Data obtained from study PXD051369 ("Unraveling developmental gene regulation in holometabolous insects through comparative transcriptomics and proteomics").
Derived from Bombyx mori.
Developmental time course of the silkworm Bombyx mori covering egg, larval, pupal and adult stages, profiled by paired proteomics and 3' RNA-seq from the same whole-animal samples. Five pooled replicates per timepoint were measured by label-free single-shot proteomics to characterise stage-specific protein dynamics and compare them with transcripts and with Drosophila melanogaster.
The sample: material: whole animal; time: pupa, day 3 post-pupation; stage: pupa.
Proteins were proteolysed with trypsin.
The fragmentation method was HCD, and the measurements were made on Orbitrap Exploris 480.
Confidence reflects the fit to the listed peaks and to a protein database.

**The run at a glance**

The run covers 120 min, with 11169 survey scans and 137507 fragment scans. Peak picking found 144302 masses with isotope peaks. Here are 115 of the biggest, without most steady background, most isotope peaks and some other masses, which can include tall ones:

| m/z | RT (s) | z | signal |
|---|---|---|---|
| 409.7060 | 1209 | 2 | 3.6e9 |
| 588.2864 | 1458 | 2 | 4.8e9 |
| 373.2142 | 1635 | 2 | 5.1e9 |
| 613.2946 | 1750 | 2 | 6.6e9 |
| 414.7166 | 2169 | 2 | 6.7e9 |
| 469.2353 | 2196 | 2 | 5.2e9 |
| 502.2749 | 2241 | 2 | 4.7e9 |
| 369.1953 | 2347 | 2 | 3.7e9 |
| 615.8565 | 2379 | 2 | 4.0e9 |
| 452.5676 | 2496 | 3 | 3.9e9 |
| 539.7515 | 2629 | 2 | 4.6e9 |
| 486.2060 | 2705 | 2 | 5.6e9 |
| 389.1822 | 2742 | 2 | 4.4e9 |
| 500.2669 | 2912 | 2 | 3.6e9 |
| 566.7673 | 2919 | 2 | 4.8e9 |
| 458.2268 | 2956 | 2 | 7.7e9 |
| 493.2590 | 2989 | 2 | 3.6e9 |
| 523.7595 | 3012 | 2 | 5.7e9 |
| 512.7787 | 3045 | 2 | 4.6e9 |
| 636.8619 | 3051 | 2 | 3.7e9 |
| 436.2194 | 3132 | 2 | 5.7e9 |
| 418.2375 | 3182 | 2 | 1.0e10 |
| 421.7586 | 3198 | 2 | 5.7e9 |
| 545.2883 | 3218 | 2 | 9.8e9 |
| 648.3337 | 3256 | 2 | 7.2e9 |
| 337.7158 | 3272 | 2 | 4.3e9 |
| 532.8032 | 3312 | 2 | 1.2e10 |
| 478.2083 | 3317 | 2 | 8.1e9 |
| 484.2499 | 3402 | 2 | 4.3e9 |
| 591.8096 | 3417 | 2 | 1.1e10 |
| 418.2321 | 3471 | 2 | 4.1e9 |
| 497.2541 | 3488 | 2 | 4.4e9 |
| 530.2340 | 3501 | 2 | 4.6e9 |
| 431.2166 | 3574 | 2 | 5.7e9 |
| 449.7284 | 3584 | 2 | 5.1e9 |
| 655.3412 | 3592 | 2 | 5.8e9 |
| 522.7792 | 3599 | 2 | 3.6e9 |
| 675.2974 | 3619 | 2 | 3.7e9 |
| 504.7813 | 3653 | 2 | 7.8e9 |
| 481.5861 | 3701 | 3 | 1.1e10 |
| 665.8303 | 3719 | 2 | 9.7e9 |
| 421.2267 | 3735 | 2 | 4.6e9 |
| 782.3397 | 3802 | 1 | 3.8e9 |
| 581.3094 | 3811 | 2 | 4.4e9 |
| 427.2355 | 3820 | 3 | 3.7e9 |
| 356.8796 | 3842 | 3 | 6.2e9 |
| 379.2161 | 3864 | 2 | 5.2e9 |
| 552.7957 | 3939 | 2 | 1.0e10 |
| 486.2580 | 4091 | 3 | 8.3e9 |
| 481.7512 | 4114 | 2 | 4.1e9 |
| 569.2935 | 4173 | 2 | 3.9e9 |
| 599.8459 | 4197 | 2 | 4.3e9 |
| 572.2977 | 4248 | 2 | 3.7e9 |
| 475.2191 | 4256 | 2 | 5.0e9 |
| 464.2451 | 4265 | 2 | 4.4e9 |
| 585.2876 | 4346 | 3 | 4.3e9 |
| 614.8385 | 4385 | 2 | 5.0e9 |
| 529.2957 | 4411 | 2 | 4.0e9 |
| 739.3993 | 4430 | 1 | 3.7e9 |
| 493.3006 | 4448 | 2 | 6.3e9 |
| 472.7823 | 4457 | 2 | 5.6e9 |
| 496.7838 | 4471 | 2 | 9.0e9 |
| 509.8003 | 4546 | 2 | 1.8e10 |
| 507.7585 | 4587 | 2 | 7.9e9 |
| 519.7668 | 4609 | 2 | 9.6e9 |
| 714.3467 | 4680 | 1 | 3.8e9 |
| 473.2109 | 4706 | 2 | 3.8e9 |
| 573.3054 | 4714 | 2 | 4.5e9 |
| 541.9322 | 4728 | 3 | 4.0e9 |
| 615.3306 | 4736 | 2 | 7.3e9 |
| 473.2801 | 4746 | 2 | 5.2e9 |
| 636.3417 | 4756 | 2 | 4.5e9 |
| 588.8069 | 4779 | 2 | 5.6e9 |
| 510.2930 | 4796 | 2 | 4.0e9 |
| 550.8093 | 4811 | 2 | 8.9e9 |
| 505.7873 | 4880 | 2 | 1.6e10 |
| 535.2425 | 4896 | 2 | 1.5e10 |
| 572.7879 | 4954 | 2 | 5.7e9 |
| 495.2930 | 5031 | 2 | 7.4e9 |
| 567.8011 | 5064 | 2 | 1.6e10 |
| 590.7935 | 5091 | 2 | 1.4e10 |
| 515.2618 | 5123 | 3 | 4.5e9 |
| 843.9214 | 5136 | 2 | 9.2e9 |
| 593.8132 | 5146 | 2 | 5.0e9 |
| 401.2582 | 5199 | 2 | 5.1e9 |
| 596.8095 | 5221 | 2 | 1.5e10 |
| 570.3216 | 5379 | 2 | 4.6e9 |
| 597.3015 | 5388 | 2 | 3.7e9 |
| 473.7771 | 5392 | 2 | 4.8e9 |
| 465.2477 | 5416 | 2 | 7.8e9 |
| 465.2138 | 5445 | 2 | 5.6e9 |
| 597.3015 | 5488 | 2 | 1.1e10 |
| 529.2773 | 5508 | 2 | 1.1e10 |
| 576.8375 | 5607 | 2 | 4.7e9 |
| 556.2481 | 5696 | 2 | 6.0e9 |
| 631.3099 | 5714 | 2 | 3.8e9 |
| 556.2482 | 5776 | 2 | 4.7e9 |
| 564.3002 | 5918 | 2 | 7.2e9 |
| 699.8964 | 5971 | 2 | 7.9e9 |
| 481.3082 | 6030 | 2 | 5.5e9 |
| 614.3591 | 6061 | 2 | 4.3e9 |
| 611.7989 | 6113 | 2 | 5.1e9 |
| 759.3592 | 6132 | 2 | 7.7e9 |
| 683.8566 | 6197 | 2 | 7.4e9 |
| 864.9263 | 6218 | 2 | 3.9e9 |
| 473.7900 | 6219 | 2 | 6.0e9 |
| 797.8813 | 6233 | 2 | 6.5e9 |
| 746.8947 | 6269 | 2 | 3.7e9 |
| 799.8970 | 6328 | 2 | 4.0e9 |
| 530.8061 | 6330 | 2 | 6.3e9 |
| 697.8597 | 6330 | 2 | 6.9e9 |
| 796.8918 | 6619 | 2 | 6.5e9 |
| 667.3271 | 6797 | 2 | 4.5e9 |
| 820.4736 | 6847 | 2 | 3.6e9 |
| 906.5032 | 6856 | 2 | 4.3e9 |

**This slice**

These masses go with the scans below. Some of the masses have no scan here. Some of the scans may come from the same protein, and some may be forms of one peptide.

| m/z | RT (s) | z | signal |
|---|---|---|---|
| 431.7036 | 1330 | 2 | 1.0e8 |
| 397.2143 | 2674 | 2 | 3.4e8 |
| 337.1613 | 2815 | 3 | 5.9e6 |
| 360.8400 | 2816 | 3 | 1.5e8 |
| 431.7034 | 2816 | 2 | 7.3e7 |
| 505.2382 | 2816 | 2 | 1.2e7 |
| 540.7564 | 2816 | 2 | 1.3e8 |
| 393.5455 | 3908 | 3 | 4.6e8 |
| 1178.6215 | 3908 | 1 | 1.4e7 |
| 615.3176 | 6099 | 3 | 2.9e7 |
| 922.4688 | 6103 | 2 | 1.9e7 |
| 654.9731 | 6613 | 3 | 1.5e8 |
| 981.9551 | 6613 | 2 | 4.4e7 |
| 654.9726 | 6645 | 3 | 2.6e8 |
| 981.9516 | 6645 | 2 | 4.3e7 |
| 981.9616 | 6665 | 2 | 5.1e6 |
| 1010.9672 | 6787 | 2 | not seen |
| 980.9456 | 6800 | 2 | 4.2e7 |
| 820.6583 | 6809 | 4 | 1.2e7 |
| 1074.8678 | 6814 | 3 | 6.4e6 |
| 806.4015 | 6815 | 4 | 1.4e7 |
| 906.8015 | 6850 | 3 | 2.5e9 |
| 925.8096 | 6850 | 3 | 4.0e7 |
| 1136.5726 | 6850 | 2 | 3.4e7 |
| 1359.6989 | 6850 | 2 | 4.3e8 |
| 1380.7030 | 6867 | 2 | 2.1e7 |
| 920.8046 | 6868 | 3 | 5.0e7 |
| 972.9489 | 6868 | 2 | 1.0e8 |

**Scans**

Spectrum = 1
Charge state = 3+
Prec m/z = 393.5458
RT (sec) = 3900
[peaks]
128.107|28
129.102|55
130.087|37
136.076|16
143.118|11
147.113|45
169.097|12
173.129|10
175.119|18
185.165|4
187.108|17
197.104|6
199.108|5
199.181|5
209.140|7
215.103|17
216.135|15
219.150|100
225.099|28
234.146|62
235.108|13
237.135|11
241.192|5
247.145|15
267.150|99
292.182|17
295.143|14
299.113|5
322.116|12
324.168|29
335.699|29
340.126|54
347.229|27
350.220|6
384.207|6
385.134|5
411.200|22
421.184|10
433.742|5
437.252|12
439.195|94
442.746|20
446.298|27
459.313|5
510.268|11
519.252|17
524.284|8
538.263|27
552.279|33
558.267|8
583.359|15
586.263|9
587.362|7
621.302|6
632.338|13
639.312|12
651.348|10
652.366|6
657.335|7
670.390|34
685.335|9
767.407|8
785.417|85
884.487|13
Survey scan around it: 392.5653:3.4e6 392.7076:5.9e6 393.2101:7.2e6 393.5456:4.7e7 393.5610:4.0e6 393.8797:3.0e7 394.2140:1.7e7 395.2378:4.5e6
Peptide call: FFVDSHVISK (confidence 99%)
Fragment ions: {"int. FV-CO": 219.15, "a2": 267.15, "int. VDSH": 439.20, "y7": 785.42, "y2": 234.15, "y1-H2O": 129.10, "int. DSH": 340.13, "y1": 147.11, "y1-NH3": 130.09, "y6": 670.39, "int. SHV": 324.17, "y6 2+": 335.70, "int. SH": 225.10, "y3": 347.23, "y4": 446.30, "y8 2+": 442.75, "y5 2+": 292.18, "int. VD-CO": 187.11, "int. VD": 215.10, "y5": 583.36, "y2-H2O": 216.14, "int. FV": 247.15, "b2": 295.14, "y8": 884.49, "int. DSH-H2O": 322.12, "int. SHVI": 437.25, "int. HV": 237.14, "y7-H2O": 767.41, "int. HV-CO": 209.14, "y7-H2O 2+": 384.21, "int. SH-CO": 197.10, "int. HVI": 350.22, "y8-H2O 2+": 433.74}

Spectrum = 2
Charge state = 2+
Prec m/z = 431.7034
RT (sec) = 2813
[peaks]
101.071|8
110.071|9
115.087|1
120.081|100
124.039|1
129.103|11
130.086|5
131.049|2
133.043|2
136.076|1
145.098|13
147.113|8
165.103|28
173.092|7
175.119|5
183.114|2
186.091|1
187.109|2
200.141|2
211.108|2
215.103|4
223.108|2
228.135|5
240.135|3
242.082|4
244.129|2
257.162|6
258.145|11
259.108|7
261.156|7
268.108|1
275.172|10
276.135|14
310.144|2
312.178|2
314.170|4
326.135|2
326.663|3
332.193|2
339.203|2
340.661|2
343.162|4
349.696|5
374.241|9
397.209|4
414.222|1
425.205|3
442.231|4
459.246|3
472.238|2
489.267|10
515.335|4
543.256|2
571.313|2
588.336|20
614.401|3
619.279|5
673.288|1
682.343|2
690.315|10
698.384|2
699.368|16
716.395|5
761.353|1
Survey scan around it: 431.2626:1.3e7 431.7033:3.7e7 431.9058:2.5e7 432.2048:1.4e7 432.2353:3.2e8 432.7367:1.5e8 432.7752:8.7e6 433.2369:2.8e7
Peptide call: TAAC[Carbamidomethyl]FHR (confidence 85%)
Fragment ions: {"imm(F)": 120.08, "a2": 145.10, "y5": 690.32, "imm(H)": 110.07, "b2": 173.09, "y1": 175.12, "y4": 619.28, "y3": 459.25, "y4 2+": 310.14, "y2": 312.18, "b3": 244.13, "imm(C(cam))": 133.04, "y6": 761.35, "y5-NH3": 673.29}

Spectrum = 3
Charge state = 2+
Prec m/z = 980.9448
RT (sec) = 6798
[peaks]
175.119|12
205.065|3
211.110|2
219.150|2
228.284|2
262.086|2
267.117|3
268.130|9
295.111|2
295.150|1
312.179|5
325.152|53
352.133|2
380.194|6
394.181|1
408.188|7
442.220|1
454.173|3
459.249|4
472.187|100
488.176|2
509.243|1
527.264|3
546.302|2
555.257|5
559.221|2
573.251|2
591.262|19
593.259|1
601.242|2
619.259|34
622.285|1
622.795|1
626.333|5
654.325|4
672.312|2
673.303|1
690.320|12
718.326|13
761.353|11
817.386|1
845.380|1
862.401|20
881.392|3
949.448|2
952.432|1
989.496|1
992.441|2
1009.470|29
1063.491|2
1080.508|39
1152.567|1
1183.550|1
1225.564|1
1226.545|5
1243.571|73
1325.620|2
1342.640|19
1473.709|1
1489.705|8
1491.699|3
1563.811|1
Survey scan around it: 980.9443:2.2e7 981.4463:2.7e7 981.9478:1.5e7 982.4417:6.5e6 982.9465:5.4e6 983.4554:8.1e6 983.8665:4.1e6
Against scan 2, the neutral mass is about 1098.48 Da heavier. Shared peaks include that scan's y1, y2, y3, y5 and y6.
Peptide call: IN[Ammonia-loss]GGM[Oxidation]FVYAFTAAC[Carbamidomethyl]FHR (confidence 70%)
Fragment ions: {"b5": 472.19, "y10": 1243.57, "b4": 325.15, "y9": 1080.51, "b6": 619.26, "y8": 1009.47, "y7": 862.40, "a6": 591.26, "b7": 718.33, "y1": 175.12, "y5": 690.32, "y6": 761.35, "b3": 268.13, "y12": 1489.71, "b5-CH4SO": 408.19, "y10-NH3": 1226.55, "y2": 312.18, "b6-CH4SO": 555.26, "y3": 459.25, "b7-CH4SO": 654.33, "b5-H2O": 454.17, "int. M[Oxidation]F-CO": 267.12, "int. GM[Oxidation]": 205.07, "b8": 881.39, "y9-NH3": 1063.49, "int. M[Oxidation]F": 295.11, "y8-NH3": 992.44, "int. GM[Oxidation]F": 352.13, "y11-NH3": 1325.62, "b6-H2O": 601.24, "int. GGM[Oxidation]": 262.09, "b2": 211.11, "y3-NH3": 442.22, "y10-H2O": 1225.56, "int. M[Oxidation]FV": 394.18, "b8-CH4SO": 817.39, "y7-NH3": 845.38, "y2-NH3": 295.15, "y10 2+": 622.29, "b9": 952.43}

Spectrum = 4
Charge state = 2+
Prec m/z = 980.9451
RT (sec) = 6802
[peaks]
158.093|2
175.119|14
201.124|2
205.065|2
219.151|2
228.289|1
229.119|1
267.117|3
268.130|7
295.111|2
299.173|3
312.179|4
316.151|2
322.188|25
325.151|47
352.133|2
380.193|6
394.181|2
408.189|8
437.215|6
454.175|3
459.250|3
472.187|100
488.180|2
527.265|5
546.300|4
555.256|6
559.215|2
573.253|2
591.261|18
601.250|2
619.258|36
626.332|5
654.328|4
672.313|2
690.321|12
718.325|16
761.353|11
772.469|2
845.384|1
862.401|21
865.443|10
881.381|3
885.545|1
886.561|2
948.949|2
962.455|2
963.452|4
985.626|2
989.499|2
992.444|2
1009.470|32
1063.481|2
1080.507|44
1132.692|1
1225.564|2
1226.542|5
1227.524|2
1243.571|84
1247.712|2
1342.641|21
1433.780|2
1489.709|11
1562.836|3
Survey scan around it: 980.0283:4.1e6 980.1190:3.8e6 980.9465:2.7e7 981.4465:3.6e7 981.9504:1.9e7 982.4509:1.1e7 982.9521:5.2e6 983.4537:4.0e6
Relative to scan 2, the neutral mass is about 1098.48 Da heavier. Shared peaks include that scan's y1, y2, y3, y5 and y6.
Peptide call: IN[Ammonia-loss]GGM[Oxidation]FVYAFTAAC[Carbamidomethyl]FHR (confidence 70%)
Fragment ions: {"b5": 472.19, "y10": 1243.57, "b4": 325.15, "y9": 1080.51, "b6": 619.26, "y8": 1009.47, "y7": 862.40, "y11": 1342.64, "a6": 591.26, "b7": 718.33, "y1": 175.12, "y5": 690.32, "y6": 761.35, "y12": 1489.71, "b5-CH4SO": 408.19, "b3": 268.13, "b6-CH4SO": 555.26, "y10-NH3": 1226.54, "b7-CH4SO": 654.33, "y2": 312.18, "b5-H2O": 454.18, "y3": 459.25, "int. M[Oxidation]F-CO": 267.12, "b8": 881.38, "y9-NH3": 1063.48, "precursor-CH4SO 2+": 948.95, "int. GM[Oxidation]": 205.07, "int. GM[Oxidation]F": 352.13, "y8-NH3": 992.44, "y10-H2O": 1225.56, "int. M[Oxidation]F": 295.11, "b6-H2O": 601.25, "int. M[Oxidation]FV": 394.18, "y1-NH3": 158.09}

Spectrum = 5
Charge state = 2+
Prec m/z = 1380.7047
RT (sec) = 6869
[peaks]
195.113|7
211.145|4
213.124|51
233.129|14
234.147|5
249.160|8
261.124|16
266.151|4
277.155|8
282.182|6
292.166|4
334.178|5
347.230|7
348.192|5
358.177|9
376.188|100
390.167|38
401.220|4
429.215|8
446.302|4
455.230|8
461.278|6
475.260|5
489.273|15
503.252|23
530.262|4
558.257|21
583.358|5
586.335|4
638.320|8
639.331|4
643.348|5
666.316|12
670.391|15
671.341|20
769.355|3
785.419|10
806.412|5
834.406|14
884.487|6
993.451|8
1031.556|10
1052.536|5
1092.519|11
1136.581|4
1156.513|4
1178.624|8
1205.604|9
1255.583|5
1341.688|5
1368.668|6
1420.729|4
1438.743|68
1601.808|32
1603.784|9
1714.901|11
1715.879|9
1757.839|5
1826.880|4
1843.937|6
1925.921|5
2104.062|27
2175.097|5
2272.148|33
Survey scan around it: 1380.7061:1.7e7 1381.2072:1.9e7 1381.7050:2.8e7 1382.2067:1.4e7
Against scan 1, the neutral mass is about 1581.78 Da heavier. Recurring here: scan 1's y2, y3, y4, y5, y6, y7 and y8.
Peptide call: [Acetyl]-GLYLPAPYEIYPYFFVDSHVISK (confidence 85%)
Fragment ions: {"b3": 376.19, "y12": 1438.74, "b2": 213.12, "int. PYE": 390.17, "y19": 2272.15, "y13": 1601.81, "y17": 2104.06, "int. PYEI": 503.25, "int. PAPYE": 558.26, "y11 2+": 671.34, "int. PY": 261.12, "y6": 670.39, "b4": 489.27, "int. PY-CO": 233.13, "int. PYEIY": 666.32, "y14": 1714.90, "y7": 785.42, "y9": 1031.56, "b3-H2O": 358.18, "int. LY": 277.16, "y10": 1178.62, "int. LY-CO": 249.16, "int. PAPY": 429.22, "y3": 347.23, "b2-H2O": 195.11, "y15": 1843.94, "int. LPA": 282.18, "y8": 884.49, "a4": 461.28, "y5": 583.36, "y17 2+": 1052.54, "y11": 1341.69, "y2": 234.15, "y18": 2175.10, "a3": 348.19, "y12-H2O": 1420.73, "y19 2+": 1136.58, "int. LP": 211.15, "y4": 446.30, "int. PAP": 266.15, "int. PYFFVD": 769.36}

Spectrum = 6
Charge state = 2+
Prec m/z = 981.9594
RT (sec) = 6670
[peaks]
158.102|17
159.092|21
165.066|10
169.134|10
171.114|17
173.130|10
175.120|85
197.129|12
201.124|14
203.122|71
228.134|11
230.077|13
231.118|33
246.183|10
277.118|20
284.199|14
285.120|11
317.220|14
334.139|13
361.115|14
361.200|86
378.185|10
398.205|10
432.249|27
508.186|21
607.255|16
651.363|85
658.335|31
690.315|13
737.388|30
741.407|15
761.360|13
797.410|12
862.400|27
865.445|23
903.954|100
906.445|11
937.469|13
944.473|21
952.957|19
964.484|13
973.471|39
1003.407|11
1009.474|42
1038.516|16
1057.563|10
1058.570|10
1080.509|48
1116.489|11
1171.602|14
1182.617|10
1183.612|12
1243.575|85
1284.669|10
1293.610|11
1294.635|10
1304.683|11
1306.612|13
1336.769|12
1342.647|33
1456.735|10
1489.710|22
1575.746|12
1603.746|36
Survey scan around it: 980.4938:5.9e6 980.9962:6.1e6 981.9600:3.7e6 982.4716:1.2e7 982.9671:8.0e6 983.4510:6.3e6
Peptide call: INGGMFVYAFTAAC[Carbamidomethyl]FHR via the M+1 peak (confidence 65%); or IN[Deamidated]GGMFVYAFTAAC[Carbamidomethyl]FHR (confidence 15%)
Either deamidation, or the instrument picked a heavier isotope.
Fragment ions (top candidate): {"y10": 1243.58, "y1": 175.12, "y9": 1080.51, "y8": 1009.47, "y13-NH3": 1603.75, "y11": 1342.65, "y7": 862.40, "y12": 1489.71, "y5": 690.32, "y6": 761.36, "b2": 228.13, "int. MFV": 378.19}

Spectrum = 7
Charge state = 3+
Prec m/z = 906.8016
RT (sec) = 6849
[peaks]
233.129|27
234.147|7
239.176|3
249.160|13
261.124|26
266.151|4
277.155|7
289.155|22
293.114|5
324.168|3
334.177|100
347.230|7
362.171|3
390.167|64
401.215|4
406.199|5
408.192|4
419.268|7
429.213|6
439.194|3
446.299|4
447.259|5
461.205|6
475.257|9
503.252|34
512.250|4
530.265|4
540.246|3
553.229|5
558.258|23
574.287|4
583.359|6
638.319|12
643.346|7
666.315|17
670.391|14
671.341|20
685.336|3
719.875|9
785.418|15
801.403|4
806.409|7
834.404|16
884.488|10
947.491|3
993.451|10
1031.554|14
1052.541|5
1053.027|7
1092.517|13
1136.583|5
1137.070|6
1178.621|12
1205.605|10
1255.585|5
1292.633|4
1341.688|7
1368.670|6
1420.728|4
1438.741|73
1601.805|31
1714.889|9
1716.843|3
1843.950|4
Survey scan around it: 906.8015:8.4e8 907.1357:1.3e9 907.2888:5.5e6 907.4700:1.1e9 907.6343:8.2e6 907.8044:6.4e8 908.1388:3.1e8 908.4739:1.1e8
Against scan 5, the neutral mass is about 42.01 Da lighter. Shared peaks include that scan's y10, y11, y11 2+, y12, y13, y14, y15 and y19 2+. Moved by the same mass: scan 5's b3 to 334.18, b4 to 447.26.
Peptide call: GLYLPAPYEIYPYFFVDSHVISK (confidence 99%)
Fragment ions: {"b3": 334.18, "y12": 1438.74, "int. PYE": 390.17, "int. PYEI": 503.25, "y13": 1601.81, "int. PY-CO": 233.13, "int. PY": 261.12, "int. PAPYE": 558.26, "y11 2+": 671.34, "int. PYEIY": 666.32, "y7": 785.42, "y6": 670.39, "y9": 1031.55, "int. LY-CO": 249.16, "y10": 1178.62, "y8": 884.49, "y14": 1714.89, "y12 2+": 719.88, "y3": 347.23, "y11": 1341.69, "a4": 419.27, "y2": 234.15, "int. LY": 277.16, "int. APYE": 461.21, "int. PAPY": 429.21, "y5": 583.36, "b4": 447.26, "int. YEI": 406.20, "int. YE": 293.11, "y19 2+": 1136.58, "y4": 446.30, "y13 2+": 801.40, "y12-H2O": 1420.73, "y15": 1843.95, "int. PAP": 266.15, "int. PYF": 408.19, "int. VDSH": 439.19, "int. SHV": 324.17, "int. FVD": 362.17}

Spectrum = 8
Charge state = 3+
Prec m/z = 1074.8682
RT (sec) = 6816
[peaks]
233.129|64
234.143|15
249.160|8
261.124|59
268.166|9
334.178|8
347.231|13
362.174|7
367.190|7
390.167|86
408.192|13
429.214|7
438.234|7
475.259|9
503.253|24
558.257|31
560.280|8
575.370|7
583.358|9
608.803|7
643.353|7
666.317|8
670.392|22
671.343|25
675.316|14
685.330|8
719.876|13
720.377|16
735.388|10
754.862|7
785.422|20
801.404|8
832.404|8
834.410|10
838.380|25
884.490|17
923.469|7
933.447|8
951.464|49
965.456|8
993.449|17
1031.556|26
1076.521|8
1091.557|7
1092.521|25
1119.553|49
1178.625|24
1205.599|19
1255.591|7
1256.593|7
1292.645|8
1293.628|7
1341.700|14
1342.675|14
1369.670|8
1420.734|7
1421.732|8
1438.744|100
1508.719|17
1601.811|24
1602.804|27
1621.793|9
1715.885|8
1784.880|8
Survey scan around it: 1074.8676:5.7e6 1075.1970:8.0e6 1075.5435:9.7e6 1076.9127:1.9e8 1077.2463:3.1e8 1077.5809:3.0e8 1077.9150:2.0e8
Against scan 7, this peptide measures about 504.20 Da heavier. Recurring here: that scan's y9, y10, y11, y11 2+, y12, y12 2+, y13 and y13 2+. Shifted by that mass: that scan's b3 to 838.38 (b7 here), b4 to 951.46 (b8 here).
Peptide call: TDC[Carbamidomethyl]KGLYLPAPYEIYPYFFVDSHVISK (confidence 99%)
Fragment ions: {"y12": 1438.74, "int. PYE": 390.17, "int. PY-CO": 233.13, "int. PY": 261.12, "b10": 1119.55, "b8": 951.46, "int. PAPYE": 558.26, "y13 M+1": 1602.80, "y9": 1031.56, "b7": 838.38, "y11 2+": 671.34, "y13": 1601.81, "y10": 1178.63, "int. PYEI": 503.25, "y6": 670.39, "y7": 785.42, "b13": 1508.72, "y8": 884.49, "y12 2+ M+1": 720.38, "y2": 234.14, "y11": 1341.70, "b6": 675.32, "y12 2+": 719.88, "y3": 347.23, "int. PYF": 408.19, "y5": 583.36, "b14": 1621.79, "int. PYEIY": 666.32, "b8-H2O": 933.45, "y13 2+": 801.40, "b15": 1784.88, "int. GLY": 334.18, "b10 2+": 560.28, "y12-NH3": 1421.73, "b13 2+": 754.86, "a10": 1091.56, "a8": 923.47, "y12-H2O": 1420.73, "int. FVD": 362.17, "b11 2+": 608.80, "int. PAPY": 429.21}

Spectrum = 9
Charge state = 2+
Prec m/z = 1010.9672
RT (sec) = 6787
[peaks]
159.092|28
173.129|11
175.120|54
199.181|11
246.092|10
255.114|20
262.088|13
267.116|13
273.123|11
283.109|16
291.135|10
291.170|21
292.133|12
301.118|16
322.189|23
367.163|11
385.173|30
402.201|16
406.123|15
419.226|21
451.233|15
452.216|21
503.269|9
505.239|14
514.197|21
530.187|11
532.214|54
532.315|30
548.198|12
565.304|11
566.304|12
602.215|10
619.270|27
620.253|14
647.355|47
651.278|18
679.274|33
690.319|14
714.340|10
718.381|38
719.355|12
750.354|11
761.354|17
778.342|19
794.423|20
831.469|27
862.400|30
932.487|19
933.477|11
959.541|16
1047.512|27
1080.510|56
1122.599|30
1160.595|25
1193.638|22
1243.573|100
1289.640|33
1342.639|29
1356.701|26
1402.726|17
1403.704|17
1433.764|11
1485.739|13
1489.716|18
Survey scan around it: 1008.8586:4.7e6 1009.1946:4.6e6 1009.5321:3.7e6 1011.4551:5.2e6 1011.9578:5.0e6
Relative to scan 2, this peptide measures about 1158.53 Da heavier. Shared peaks include scan 2's y1, y4, y5 and y6.
Peptide call: [Carbamyl]-INGGM[Oxidation]FVYAFTAAC[Carbamidomethyl]FHR (confidence 90%)
Fragment ions: {"y10": 1243.57, "y9": 1080.51, "b5": 532.21, "y1": 175.12, "y7": 862.40, "y11": 1342.64, "y4": 619.27, "b7": 778.34, "y12": 1489.72, "y6": 761.35, "y5": 690.32, "y8 2+": 505.24, "int. GGM[Oxidation]": 262.09}

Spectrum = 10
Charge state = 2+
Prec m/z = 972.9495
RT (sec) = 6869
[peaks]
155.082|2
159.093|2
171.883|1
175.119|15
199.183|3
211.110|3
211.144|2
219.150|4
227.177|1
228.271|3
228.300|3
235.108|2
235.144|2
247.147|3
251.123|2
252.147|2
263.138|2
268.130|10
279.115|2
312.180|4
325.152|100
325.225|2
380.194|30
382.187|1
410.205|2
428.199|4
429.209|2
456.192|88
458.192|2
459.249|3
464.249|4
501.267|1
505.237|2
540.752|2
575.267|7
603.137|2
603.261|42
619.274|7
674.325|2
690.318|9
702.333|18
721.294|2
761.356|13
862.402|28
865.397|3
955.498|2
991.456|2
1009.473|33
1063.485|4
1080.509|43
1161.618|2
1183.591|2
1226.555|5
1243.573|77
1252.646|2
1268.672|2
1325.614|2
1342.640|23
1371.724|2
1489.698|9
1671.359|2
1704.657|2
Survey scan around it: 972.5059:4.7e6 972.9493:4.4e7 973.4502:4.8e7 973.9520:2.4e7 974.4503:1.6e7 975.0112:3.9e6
Relative to scan 2, this peptide measures about 1082.49 Da heavier. Recurring here: that scan's y1, y2, y3, y4, y5 and y6.
Peptide call: IN[Ammonia-loss]GGMFVYAFTAAC[Carbamidomethyl]FHR (confidence 70%)
Fragment ions: {"b4": 325.15, "b5": 456.19, "y10": 1243.57, "y9": 1080.51, "b6": 603.26, "y8": 1009.47, "y7": 862.40, "y11": 1342.64, "b7": 702.33, "y1": 175.12, "y6": 761.36, "b3": 268.13, "y5": 690.32, "y12": 1489.70, "y4": 619.27, "a6": 575.27, "y10-NH3": 1226.56, "y2": 312.18, "a5": 428.20, "int. FV-CO": 219.15, "y9-NH3": 1063.49, "y3": 459.25, "b8": 865.40, "int. FV": 247.15, "b2": 211.11, "int. YA": 235.11, "y11-NH3": 1325.61, "int. MF": 279.12, "y9 2+": 540.75, "int. VY": 263.14, "y8-H2O": 991.46, "int. MF-CO": 251.12, "y8 2+": 505.24, "int. VY-CO": 235.14}

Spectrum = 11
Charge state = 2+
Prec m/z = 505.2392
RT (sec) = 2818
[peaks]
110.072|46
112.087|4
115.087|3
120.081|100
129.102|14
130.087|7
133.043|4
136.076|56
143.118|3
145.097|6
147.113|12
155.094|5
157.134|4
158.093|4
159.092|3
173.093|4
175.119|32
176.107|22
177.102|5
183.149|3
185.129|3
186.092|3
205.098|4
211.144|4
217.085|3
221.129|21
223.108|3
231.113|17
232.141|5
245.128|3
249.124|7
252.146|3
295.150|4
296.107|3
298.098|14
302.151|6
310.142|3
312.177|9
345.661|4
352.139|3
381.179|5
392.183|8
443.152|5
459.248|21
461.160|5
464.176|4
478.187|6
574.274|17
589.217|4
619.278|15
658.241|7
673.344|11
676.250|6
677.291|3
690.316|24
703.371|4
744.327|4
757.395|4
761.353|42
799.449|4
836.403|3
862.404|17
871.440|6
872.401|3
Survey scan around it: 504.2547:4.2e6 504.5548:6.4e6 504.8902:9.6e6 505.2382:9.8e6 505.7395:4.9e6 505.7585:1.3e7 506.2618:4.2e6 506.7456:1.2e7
Compared with scan 2, this peptide measures about 147.07 Da heavier. The two peak together, so the shorter may have broken off the longer in the ion source. The peaks in common include that scan's y1, y2, y3, y4, y4 2+, y5 and y6.
Peptide call: FTAAC[Carbamidomethyl]FHR (confidence 99%)
Fragment ions: {"imm(F)": 120.08, "imm(H)": 110.07, "y6": 761.35, "y1": 175.12, "y5": 690.32, "a2": 221.13, "y3": 459.25, "b2-H2O": 231.11, "y7": 862.40, "y4": 619.28, "y2": 312.18, "b2": 249.12, "b3-H2O": 302.15, "int. TA-CO": 145.10, "y6 2+": 381.18, "int. TA": 173.09, "y5 2+": 345.66, "y1-NH3": 158.09, "y2-NH3": 295.15, "y6-NH3": 744.33, "imm(C(cam))": 133.04, "imm(R-NH3)": 112.09, "y4 2+": 310.14}

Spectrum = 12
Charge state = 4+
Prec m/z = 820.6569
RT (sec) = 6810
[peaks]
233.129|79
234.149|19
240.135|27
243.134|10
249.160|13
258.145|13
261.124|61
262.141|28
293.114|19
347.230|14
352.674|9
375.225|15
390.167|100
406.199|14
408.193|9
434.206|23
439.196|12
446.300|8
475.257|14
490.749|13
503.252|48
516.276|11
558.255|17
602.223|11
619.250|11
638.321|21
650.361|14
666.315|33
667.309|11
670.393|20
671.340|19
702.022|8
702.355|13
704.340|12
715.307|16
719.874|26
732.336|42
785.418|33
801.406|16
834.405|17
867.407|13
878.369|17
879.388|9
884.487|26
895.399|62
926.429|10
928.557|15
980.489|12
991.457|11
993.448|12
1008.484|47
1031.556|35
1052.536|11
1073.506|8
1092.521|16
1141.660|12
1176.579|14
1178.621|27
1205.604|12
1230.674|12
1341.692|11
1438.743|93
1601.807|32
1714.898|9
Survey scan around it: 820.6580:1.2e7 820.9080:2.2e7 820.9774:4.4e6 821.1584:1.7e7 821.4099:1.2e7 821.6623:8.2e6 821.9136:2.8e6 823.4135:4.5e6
Peptide call: [Carbamidomethyl]-TDC[Carbamidomethyl]KGLYLPAPYEIYPYFFVDSHVISK (confidence 35%); or TDC[Carbamidomethyl]K[Carbamidomethyl]GLYLPAPYEIYPYFFVDSHVISK (confidence 35%)
Same sequence; the site is what is uncertain.
Fragment ions (top candidate): {"int. PYE": 390.17, "y12": 1438.74, "int. PY-CO": 233.13, "b7": 895.40, "int. PY": 261.12, "int. PYEI": 503.25, "b8": 1008.48, "b6": 732.34, "y9": 1031.56, "int. PYEIY": 666.32, "y7": 785.42, "y13": 1601.81, "y10": 1178.62, "y8": 884.49, "y12 2+": 719.87, "y6": 670.39, "int. YE": 293.11, "y2": 234.15, "y11 2+": 671.34, "int. PAPYE": 558.26, "b7-NH3": 878.37, "y13 2+": 801.41, "b6-NH3": 715.31, "int. YEI": 406.20, "b10": 1176.58, "y3": 347.23, "a7": 867.41, "y17 3+ M+1": 702.36, "b7-H2O 2+": 439.20, "a8": 980.49, "a6": 704.34, "y11": 1341.69, "y9 2+": 516.28, "b5-NH3": 602.22, "b5": 619.25, "y17 2+": 1052.54, "b8-NH3": 991.46, "int. EI": 243.13, "int. PYF": 408.19, "y14": 1714.90, "y17 3+": 702.02, "y4": 446.30}

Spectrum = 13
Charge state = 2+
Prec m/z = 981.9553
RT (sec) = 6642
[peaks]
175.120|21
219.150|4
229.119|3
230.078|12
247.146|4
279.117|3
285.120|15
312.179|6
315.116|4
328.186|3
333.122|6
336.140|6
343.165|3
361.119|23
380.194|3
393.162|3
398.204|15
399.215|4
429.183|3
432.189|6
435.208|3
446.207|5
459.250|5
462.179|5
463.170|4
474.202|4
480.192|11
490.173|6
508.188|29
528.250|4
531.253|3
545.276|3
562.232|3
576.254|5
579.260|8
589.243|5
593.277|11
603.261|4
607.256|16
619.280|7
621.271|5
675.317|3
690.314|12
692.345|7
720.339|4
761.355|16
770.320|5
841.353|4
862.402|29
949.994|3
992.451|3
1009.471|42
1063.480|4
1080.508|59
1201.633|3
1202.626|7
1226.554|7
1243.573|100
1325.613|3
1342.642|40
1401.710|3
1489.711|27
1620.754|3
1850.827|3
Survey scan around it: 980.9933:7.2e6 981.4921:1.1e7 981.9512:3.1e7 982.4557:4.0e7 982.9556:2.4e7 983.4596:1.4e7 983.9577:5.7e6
Against scan 11, this peptide measures about 953.43 Da heavier. Recurring here: that scan's y1, y2, y3, y4, y5, y6 and y7.
Peptide call: IN[Deamidated]GGMFVYAFTAAC[Carbamidomethyl]FHR (confidence 98%)
Fragment ions: {"y10": 1243.57, "y9": 1080.51, "y8": 1009.47, "y11": 1342.64, "y7": 862.40, "y12": 1489.71, "int. N[Deamidated]GGM": 361.12, "y1": 175.12, "y6": 761.36, "int. N[Deamidated]GG": 230.08, "y5": 690.31, "a6": 593.28, "a7": 692.35, "y4": 619.28, "y10-NH3": 1226.55, "y2": 312.18, "int. GMF": 336.14, "a5": 446.21, "b6": 621.27, "y3": 459.25, "b6-H2O": 603.26, "y9-NH3": 1063.48, "b5": 474.20, "int. FV": 247.15, "int. FV-CO": 219.15, "b7": 720.34, "b2": 229.12, "y13": 1620.75, "y11-NH3": 1325.61, "int. GGMF": 393.16, "int. GMFV": 435.21, "int. MF": 279.12, "y8-NH3": 992.45, "b4": 343.17}

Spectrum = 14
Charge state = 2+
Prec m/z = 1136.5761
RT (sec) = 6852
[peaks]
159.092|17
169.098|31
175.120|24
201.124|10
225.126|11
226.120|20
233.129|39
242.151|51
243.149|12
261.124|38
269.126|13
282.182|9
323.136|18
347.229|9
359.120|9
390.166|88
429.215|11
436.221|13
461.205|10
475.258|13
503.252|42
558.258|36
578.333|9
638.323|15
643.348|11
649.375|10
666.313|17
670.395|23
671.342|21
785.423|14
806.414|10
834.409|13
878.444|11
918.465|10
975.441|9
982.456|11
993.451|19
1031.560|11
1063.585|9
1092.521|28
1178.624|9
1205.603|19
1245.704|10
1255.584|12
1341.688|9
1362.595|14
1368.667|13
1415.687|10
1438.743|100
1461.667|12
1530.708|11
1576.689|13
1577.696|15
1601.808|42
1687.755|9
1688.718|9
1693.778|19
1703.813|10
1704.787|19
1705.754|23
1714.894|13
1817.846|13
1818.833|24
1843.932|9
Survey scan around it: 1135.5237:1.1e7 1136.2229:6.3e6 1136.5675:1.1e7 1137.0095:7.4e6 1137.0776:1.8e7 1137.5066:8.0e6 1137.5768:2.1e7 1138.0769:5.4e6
Against scan 7, this peptide measures about 446.25 Da lighter. The two peak together, so the shorter may have broken off the longer in the ion source. The peaks in common include that scan's y7, y9, y10, y11, y12, y13, y14 and y15.
Peptide call: PAPYEIYPYFFVDSHVISK (confidence 99%)
Fragment ions: {"y12": 1438.74, "int. PYE": 390.17, "y13": 1601.81, "int. PYEI": 503.25, "b5": 558.26, "b2": 169.10, "y6": 670.40, "b6": 671.34, "int. PYEIY": 666.31, "y7": 785.42, "y14": 1714.89, "b7": 834.41, "y9": 1031.56, "b4": 429.22, "a6": 643.35, "a7": 806.41, "int. APYE": 461.21, "y10": 1178.62, "y3": 347.23, "y15": 1843.93, "y11": 1341.69}

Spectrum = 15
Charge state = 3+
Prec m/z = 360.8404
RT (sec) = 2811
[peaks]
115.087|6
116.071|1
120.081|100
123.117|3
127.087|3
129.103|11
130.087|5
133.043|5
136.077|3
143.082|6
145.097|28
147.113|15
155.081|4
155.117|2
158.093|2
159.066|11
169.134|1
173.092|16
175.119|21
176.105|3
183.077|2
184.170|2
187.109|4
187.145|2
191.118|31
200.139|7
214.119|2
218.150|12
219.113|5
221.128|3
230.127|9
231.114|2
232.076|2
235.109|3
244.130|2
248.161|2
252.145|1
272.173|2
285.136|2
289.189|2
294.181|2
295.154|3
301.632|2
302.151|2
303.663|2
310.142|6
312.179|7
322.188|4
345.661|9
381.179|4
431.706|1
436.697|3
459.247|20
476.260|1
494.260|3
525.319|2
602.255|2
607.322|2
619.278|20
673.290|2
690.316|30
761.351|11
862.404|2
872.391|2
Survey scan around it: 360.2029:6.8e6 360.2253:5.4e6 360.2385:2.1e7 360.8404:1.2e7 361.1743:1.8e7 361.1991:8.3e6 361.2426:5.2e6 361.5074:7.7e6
Against scan 11, the neutral mass is about 71.04 Da heavier. The two peak together, so the shorter may have broken off the longer in the ion source. Recurring here: that scan's y3, y4, y4 2+, y5, y5 2+, y6, y6 2+ and y7.
Peptide call: AFTAAC[Carbamidomethyl]FHR (confidence 99%)
Fragment ions: {"imm(F)": 120.08, "a2": 191.12, "y5": 690.32, "int. TA-CO": 145.10, "y1": 175.12, "y4": 619.28, "y3": 459.25, "int. TA": 173.09, "y6": 761.35, "y5 2+": 345.66, "y3 2+": 230.13, "y2": 312.18, "y4 2+": 310.14, "int. AA": 143.08, "int. AA-CO": 115.09, "imm(C(cam))": 133.04, "b2": 219.11, "int. TA-H2O": 155.08, "y6 2+": 381.18, "y2-NH3": 295.15, "y5-NH3": 673.29, "b3-H2O": 302.15, "y4-NH3 2+": 301.63, "y4-NH3": 602.26, "int. TAA": 244.13, "int. FH": 285.14, "int. AC[Carbamidomethyl]": 232.08, "y7": 862.40, "y1-NH3": 158.09, "y7 2+": 431.71}

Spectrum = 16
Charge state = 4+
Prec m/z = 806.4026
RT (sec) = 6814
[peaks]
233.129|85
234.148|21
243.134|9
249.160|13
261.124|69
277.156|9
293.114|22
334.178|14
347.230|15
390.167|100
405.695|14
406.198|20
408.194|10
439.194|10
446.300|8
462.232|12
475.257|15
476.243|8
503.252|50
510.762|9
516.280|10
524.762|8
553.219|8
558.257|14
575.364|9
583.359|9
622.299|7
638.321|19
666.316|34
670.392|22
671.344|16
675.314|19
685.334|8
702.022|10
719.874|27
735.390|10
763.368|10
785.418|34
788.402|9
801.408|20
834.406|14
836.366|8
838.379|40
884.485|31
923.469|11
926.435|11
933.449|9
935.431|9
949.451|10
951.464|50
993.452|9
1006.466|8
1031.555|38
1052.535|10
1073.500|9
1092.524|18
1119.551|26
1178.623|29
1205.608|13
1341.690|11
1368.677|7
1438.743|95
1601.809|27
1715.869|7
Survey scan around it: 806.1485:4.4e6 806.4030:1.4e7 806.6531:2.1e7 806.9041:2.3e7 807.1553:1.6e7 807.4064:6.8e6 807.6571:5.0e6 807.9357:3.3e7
Same neutral mass as scan 8, in a different charge state and at about the same time. Shared peaks include that scan's y9, y10, y11, y11 2+, y12, y12 2+, y13 and y13 2+.
Peptide call: TDC[Carbamidomethyl]KGLYLPAPYEIYPYFFVDSHVISK (confidence 99%)
Fragment ions: {"int. PYE": 390.17, "y12": 1438.74, "int. PY-CO": 233.13, "int. PY": 261.12, "int. PYEI": 503.25, "b8": 951.46, "b7": 838.38, "y9": 1031.56, "int. PYEIY": 666.32, "y7": 785.42, "y8": 884.49, "y10": 1178.62, "y12 2+": 719.87, "y13": 1601.81, "b10": 1119.55, "y6": 670.39, "int. YE": 293.11, "y2": 234.15, "int. YEI": 406.20, "y13 2+": 801.41, "b6": 675.31, "y11 2+": 671.34, "y3": 347.23, "int. GLY": 334.18, "int. PAPYE": 558.26, "int. LY-CO": 249.16, "b23 3+": 926.44, "y11": 1341.69, "a8": 923.47, "int. PYF": 408.19, "y17 2+": 1052.54, "int. VDSH": 439.19, "y9 2+": 516.28, "y17 3+": 702.02, "int. PYEIYP": 763.37, "int. EI": 243.13, "y5": 583.36, "int. LY": 277.16, "b8-H2O": 933.45, "b9 2+": 524.76, "y4": 446.30}

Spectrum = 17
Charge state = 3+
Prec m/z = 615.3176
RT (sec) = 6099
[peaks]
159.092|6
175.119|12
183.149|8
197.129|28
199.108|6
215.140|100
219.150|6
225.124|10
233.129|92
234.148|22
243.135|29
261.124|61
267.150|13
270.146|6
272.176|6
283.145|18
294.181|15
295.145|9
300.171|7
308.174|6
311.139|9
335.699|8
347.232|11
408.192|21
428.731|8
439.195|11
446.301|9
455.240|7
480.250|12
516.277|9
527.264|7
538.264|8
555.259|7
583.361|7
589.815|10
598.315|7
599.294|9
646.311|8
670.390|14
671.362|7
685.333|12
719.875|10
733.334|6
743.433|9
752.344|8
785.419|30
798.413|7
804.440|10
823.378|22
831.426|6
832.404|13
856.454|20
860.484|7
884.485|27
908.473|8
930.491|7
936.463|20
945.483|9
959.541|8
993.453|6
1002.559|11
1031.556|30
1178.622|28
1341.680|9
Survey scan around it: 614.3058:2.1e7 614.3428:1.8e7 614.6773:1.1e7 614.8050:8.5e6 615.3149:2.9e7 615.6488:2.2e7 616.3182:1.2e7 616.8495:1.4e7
Against scan 14, this peptide measures about 428.21 Da lighter. The peaks in common include that scan's y3, y6, y7, y9, y10 and y11. Shifted by that mass: that scan's b6 to 243.14 (b2 here).
Peptide call: EIYPYFFVDSHVISK (confidence 99%)
Fragment ions: {"a2": 215.14, "y9": 1031.56, "y7": 785.42, "b2": 243.14, "y10": 1178.62, "y8": 884.49, "y2": 234.15, "int. PYF": 408.19, "y6": 670.39, "y12 3+": 480.25, "int. VDSH": 439.20, "y3": 347.23, "b2-H2O": 225.12, "y10 2+": 589.82, "y12 2+": 719.88, "y11": 1341.68, "y9 2+": 516.28, "y4": 446.30, "y6 2+": 335.70, "int. PYFF": 555.26, "y5": 583.36}

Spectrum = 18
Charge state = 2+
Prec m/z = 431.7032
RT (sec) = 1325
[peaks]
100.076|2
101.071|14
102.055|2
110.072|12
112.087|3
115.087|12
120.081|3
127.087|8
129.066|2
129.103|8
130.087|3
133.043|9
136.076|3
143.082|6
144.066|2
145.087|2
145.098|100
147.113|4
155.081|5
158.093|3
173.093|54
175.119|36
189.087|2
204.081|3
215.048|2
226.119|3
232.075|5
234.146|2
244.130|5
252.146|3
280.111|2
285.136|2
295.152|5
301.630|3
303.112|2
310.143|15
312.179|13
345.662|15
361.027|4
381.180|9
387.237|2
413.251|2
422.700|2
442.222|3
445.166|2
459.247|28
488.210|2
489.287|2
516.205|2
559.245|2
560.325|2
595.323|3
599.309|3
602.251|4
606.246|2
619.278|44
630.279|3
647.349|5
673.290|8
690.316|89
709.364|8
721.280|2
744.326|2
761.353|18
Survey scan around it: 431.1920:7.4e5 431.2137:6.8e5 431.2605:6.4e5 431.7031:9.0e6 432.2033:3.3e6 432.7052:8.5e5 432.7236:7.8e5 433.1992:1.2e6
Same precursor as scan 2, but 25 min earlier. The peaks in common include that scan's b3, y1, y2, y3, y4, y4 2+, y5 and y6.
Peptide call: TAAC[Carbamidomethyl]FHR (confidence 99%)
Fragment ions: {"a2": 145.10, "y5": 690.32, "b2": 173.09, "y4": 619.28, "y1": 175.12, "y3": 459.25, "y6": 761.35, "y4 2+": 310.14, "y5 2+": 345.66, "y2": 312.18, "imm(H)": 110.07, "int. AA-CO": 115.09, "y6 2+": 381.18, "imm(C(cam))": 133.04, "y5-NH3": 673.29, "int. AA": 143.08, "y2-NH3": 295.15, "int. AC[Carbamidomethyl]": 232.08, "b3": 244.13, "b2-H2O": 155.08, "y4-NH3": 602.25, "y3-NH3": 442.22, "y1-NH3": 158.09, "b3-H2O": 226.12, "int. AC[Carbamidomethyl]-CO": 204.08, "imm(R-NH3)": 112.09, "y4-NH3 2+": 301.63, "imm(F)": 120.08, "int. AC[Carbamidomethyl]FH": 516.21, "int. FH": 285.14, "int. AAC[Carbamidomethyl]": 303.11, "int. C[Carbamidomethyl]FH": 445.17, "precursor-H2O 2+": 422.70, "y6-NH3": 744.33}

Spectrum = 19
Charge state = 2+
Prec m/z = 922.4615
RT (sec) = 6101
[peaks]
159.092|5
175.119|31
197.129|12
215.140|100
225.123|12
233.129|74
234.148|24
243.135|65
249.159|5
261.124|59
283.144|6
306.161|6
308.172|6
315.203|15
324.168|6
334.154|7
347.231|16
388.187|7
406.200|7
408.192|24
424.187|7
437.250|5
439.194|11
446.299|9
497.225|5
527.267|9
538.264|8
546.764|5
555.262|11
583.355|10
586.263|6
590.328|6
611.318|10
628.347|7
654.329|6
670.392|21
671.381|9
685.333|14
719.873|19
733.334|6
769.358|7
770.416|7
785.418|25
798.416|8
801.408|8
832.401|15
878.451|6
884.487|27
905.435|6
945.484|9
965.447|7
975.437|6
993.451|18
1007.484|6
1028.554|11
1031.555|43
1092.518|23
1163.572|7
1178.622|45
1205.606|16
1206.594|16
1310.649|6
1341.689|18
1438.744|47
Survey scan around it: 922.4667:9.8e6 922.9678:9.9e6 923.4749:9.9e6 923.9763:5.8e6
The same neutral mass as scan 17, in a different charge state and at about the same time. Recurring here: that scan's y5, y6, y7, y8, y9, y10, y11 and y12 2+.
Peptide call: EIYPYFFVDSHVISK (confidence 90%)
Fragment ions: {"a2": 215.14, "int. YP-CO": 233.13, "b2": 243.14, "int. YP": 261.12, "y12": 1438.74, "y10": 1178.62, "y9": 1031.56, "y8": 884.49, "y7": 785.42, "int. PYF": 408.19, "y2": 234.15, "y6": 670.39, "y12 2+": 719.87, "y11": 1341.69, "y3": 347.23, "b2-H2O": 225.12, "int. PYFF": 555.26, "int. VDSH": 439.19, "y5": 583.36, "y4": 446.30, "y13 2+": 801.41, "int. PYFFVD": 769.36, "int. YPY": 424.19, "b3-H2O": 388.19, "b3": 406.20, "int. SHV": 324.17, "int. PYFFV": 654.33, "int. SHVI": 437.25}

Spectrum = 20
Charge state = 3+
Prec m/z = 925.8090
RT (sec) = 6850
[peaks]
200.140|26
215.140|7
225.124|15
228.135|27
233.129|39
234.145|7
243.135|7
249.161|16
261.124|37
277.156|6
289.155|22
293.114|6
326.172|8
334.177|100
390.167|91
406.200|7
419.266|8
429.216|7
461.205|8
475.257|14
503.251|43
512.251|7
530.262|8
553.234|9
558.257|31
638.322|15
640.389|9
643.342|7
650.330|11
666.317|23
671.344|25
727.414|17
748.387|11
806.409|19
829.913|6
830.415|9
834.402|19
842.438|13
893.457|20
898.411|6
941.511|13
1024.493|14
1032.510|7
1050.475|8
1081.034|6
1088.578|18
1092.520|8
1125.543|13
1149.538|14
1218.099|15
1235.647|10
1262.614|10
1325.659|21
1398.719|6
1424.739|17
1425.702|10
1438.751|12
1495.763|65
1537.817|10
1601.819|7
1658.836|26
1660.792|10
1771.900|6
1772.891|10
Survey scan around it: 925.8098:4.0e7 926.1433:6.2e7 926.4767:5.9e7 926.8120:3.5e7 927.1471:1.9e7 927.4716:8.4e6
Relative to scan 7, this peptide measures about 57.02 Da heavier. Shared peaks include that scan's b3 and y2. Moved by the same mass: scan 7's y5 to 640.39, y6 to 727.41, y7 to 842.44, y8 to 941.51, y9 to 1088.58.
Peptide call: GLYLPAPYEIYPYFFVDSH[Carbamidomethyl]VISK (confidence 70%)
Fragment ions: {"b3": 334.18, "int. PYE": 390.17, "y12": 1495.76, "int. PYEI": 503.25, "int. PAPYE": 558.26, "y13": 1658.84, "int. PAPYEI": 671.34, "int. PYEIY": 666.32, "y9": 1088.58, "y6": 727.41, "y7": 842.44, "y8": 941.51, "y12 2+": 748.39, "y10": 1235.65, "y14 M+1": 1772.89, "y5": 640.39, "y13 2+ M+1": 830.42, "int. APYE": 461.21, "int. YEI": 406.20, "y4-NH3 2+": 215.14, "int. PAPY": 429.22, "y2": 234.15, "y16 2+": 1032.51, "y11": 1398.72, "y13 2+": 829.91, "y17 2+": 1081.03, "y14": 1771.90}

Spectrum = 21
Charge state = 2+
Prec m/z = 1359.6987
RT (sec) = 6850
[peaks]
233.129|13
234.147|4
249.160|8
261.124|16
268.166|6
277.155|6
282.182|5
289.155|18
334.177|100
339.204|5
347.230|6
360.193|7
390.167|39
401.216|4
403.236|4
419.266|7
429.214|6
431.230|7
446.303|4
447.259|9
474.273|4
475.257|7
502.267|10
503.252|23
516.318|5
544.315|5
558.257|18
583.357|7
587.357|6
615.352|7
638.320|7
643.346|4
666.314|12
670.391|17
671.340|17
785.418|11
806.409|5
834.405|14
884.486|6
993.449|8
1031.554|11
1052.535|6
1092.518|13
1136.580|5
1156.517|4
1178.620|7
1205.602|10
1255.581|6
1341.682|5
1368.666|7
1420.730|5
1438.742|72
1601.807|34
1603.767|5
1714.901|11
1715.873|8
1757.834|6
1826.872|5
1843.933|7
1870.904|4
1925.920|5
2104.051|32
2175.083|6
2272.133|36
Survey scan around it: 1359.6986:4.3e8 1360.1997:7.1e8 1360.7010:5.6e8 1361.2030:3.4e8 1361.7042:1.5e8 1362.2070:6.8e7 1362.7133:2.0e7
Same neutral mass as scan 7, at another charge and at about the same time. Shared peaks include scan 7's y9, y10, y11, y12, y13, y14, y15 and y19 2+.
Peptide call: GLYLPAPYEIYPYFFVDSHVISK (confidence 99%)
Fragment ions: {"b3": 334.18, "y12": 1438.74, "int. PYE": 390.17, "y19": 2272.13, "y13": 1601.81, "y17": 2104.05, "int. PYEI": 503.25, "int. PAPYE": 558.26, "y6": 670.39, "int. PAPYEI": 671.34, "int. PY": 261.12, "int. PY-CO": 233.13, "int. PYEIY": 666.31, "y14": 1714.90, "y9": 1031.55, "y7": 785.42, "b4": 447.26, "int. LY-CO": 249.16, "a4": 419.27, "y10": 1178.62, "b6": 615.35, "y15": 1843.93, "y5": 583.36, "y18": 2175.08, "y3": 347.23, "y8": 884.49, "y17 2+": 1052.54, "a6": 587.36, "int. PAPY": 429.21, "int. LY": 277.16, "y19 2+": 1136.58, "y11": 1341.68, "y12-H2O": 1420.73, "int. LPA": 282.18, "a5": 516.32, "b5": 544.32, "y2": 234.15, "y4": 446.30}

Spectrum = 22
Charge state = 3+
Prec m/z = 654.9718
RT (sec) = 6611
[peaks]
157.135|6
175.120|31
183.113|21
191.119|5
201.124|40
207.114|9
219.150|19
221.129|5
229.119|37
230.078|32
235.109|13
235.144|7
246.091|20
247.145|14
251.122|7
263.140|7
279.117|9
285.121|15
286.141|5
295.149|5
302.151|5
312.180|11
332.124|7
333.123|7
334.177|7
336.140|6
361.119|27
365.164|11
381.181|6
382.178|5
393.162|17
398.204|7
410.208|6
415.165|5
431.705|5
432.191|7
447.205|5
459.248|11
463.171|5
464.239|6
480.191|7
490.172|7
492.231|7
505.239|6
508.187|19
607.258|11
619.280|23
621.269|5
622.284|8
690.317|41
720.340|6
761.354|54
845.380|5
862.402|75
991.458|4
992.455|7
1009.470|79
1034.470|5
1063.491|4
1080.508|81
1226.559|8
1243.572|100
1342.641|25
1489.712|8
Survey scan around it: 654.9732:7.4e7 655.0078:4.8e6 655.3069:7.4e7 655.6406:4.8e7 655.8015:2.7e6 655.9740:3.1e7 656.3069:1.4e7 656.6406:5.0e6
Same neutral mass as scan 13, at another charge. The peaks in common include that scan's y5, y6, y7, y8, y9, y10, y11 and y12.
Peptide call: IN[Deamidated]GGMFVYAFTAAC[Carbamidomethyl]FHR (confidence 98%)
Fragment ions: {"y10": 1243.57, "y9": 1080.51, "y8": 1009.47, "y7": 862.40, "y6": 761.35, "y5": 690.32, "a2": 201.12, "b2": 229.12, "int. N[Deamidated]GG": 230.08, "y1": 175.12, "int. N[Deamidated]GGM": 361.12, "y11": 1342.64, "y4": 619.28, "int. GGM": 246.09, "int. FV-CO": 219.15, "int. GGMF": 393.16, "int. FV": 247.15, "int. YA": 235.11, "y2": 312.18, "y3": 459.25, "int. MF": 279.12, "int. YA-CO": 207.11, "y10 2+": 622.28, "y12": 1489.71, "int. MF-CO": 251.12, "int. VY-CO": 235.14, "int. VY": 263.14, "int. VYA": 334.18, "int. GMF": 336.14, "int. FVY": 410.21, "y6 2+": 381.18, "y8 2+": 505.24, "b7": 720.34, "y7-NH3": 845.38, "y2-NH3": 295.15, "b3": 286.14, "b6": 621.27, "y7 2+": 431.71, "int. YAF": 382.18, "y9-NH3": 1063.49, "y8-H2O": 991.46}

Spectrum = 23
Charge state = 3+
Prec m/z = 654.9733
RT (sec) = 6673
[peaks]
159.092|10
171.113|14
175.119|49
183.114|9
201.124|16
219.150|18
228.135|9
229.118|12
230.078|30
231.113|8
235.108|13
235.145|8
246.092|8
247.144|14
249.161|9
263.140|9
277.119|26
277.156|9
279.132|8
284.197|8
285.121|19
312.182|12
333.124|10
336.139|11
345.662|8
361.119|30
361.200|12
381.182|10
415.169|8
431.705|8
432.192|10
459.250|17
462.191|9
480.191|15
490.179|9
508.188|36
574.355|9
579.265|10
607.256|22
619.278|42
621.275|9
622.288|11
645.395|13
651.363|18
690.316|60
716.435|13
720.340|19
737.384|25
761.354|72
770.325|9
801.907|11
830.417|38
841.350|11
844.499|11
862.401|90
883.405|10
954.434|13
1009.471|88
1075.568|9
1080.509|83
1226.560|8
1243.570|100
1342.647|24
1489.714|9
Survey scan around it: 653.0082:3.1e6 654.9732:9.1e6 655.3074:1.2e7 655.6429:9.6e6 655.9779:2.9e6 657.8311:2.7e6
Same neutral mass as scan 13, in a different charge state. Shared peaks include scan 13's y5, y6, y7, y8, y9, y10, y11 and y12.
Peptide call: IN[Deamidated]GGMFVYAFTAAC[Carbamidomethyl]FHR (confidence 95%)
Fragment ions: {"y10": 1243.57, "y7": 862.40, "y8": 1009.47, "y9": 1080.51, "y6": 761.35, "y5": 690.32, "y1": 175.12, "y4": 619.28, "int. N[Deamidated]GGM": 361.12, "int. N[Deamidated]GG": 230.08, "y11": 1342.65, "b7": 720.34, "int. FV-CO": 219.15, "y3": 459.25, "a2": 201.12, "int. FV": 247.14, "b9": 954.43, "int. YA": 235.11, "y2": 312.18, "b2": 229.12, "y10 2+": 622.29, "int. GMF": 336.14, "y6 2+": 381.18, "b8": 883.41, "int. VY": 263.14, "b6": 621.28, "y12": 1489.71, "int. VY-CO": 235.15, "y5 2+": 345.66, "y7 2+": 431.71, "int. GGM": 246.09}

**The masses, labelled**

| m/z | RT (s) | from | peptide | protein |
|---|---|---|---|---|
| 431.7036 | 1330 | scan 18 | TAAC[Carbamidomethyl]FHR | SP1 |
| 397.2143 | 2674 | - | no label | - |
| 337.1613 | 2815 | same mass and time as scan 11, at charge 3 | FTAAC[Carbamidomethyl]FHR | SP1 |
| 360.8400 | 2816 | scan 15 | AFTAAC[Carbamidomethyl]FHR | SP1 |
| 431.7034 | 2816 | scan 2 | TAAC[Carbamidomethyl]FHR | SP1 |
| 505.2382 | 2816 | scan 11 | FTAAC[Carbamidomethyl]FHR | SP1 |
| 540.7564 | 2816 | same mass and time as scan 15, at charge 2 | AFTAAC[Carbamidomethyl]FHR | SP1 |
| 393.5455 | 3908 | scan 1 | FFVDSHVISK | SP1 |
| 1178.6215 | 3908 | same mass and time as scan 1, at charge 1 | FFVDSHVISK | SP1 |
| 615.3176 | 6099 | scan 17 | EIYPYFFVDSHVISK | SP1 |
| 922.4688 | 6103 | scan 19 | EIYPYFFVDSHVISK | SP1 |
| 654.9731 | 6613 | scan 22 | IN[Deamidated]GGMFVYAFTAAC[Carbamidomethyl]FHR | SP1 |
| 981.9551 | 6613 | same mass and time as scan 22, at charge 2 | IN[Deamidated]GGMFVYAFTAAC[Carbamidomethyl]FHR | SP1 |
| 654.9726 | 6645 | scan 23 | IN[Deamidated]GGMFVYAFTAAC[Carbamidomethyl]FHR | SP1 |
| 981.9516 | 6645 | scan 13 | IN[Deamidated]GGMFVYAFTAAC[Carbamidomethyl]FHR | SP1 |
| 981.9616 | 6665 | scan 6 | INGGMFVYAFTAAC[Carbamidomethyl]FHR via the M+1 peak (uncertain) | SP1, if the peptide is right |
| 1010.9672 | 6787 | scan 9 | [Carbamyl]-INGGM[Oxidation]FVYAFTAAC[Carbamidomethyl]FHR | SP1 |
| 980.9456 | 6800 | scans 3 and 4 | IN[Ammonia-loss]GGM[Oxidation]FVYAFTAAC[Carbamidomethyl]FHR (uncertain) | SP1, if the peptide is right |
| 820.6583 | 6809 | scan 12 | [Carbamidomethyl]-TDC[Carbamidomethyl]KGLYLPAPYEIYPYFFVDSHVISK (only a guess) | SP1, if the peptide is right |
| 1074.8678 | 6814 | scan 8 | TDC[Carbamidomethyl]KGLYLPAPYEIYPYFFVDSHVISK | SP1 |
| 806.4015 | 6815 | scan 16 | TDC[Carbamidomethyl]KGLYLPAPYEIYPYFFVDSHVISK | SP1 |
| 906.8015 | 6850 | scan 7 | GLYLPAPYEIYPYFFVDSHVISK | SP1 |
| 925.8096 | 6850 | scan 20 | GLYLPAPYEIYPYFFVDSH[Carbamidomethyl]VISK (uncertain) | SP1, if the peptide is right |
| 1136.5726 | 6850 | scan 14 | PAPYEIYPYFFVDSHVISK | SP1 |
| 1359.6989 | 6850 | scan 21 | GLYLPAPYEIYPYFFVDSHVISK | SP1 |
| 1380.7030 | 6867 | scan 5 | [Acetyl]-GLYLPAPYEIYPYFFVDSHVISK | SP1 |
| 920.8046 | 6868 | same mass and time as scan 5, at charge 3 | [Acetyl]-GLYLPAPYEIYPYFFVDSHVISK | SP1 |
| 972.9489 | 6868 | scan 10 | IN[Ammonia-loss]GGMFVYAFTAAC[Carbamidomethyl]FHR (uncertain) | SP1, if the peptide is right |

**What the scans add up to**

- Scans 1, 2, 5, 7, 8, 9, 11, 13, 14, 15, 16, 17, 18, 19, 21, 22 and 23: 9 peptides of Sex-specific storage-protein 1 (SP1, P09179). These scans cover residues 138-181 of its 747 residues. Scans 3, 4, 6, 10, 12 and 20 may belong here too.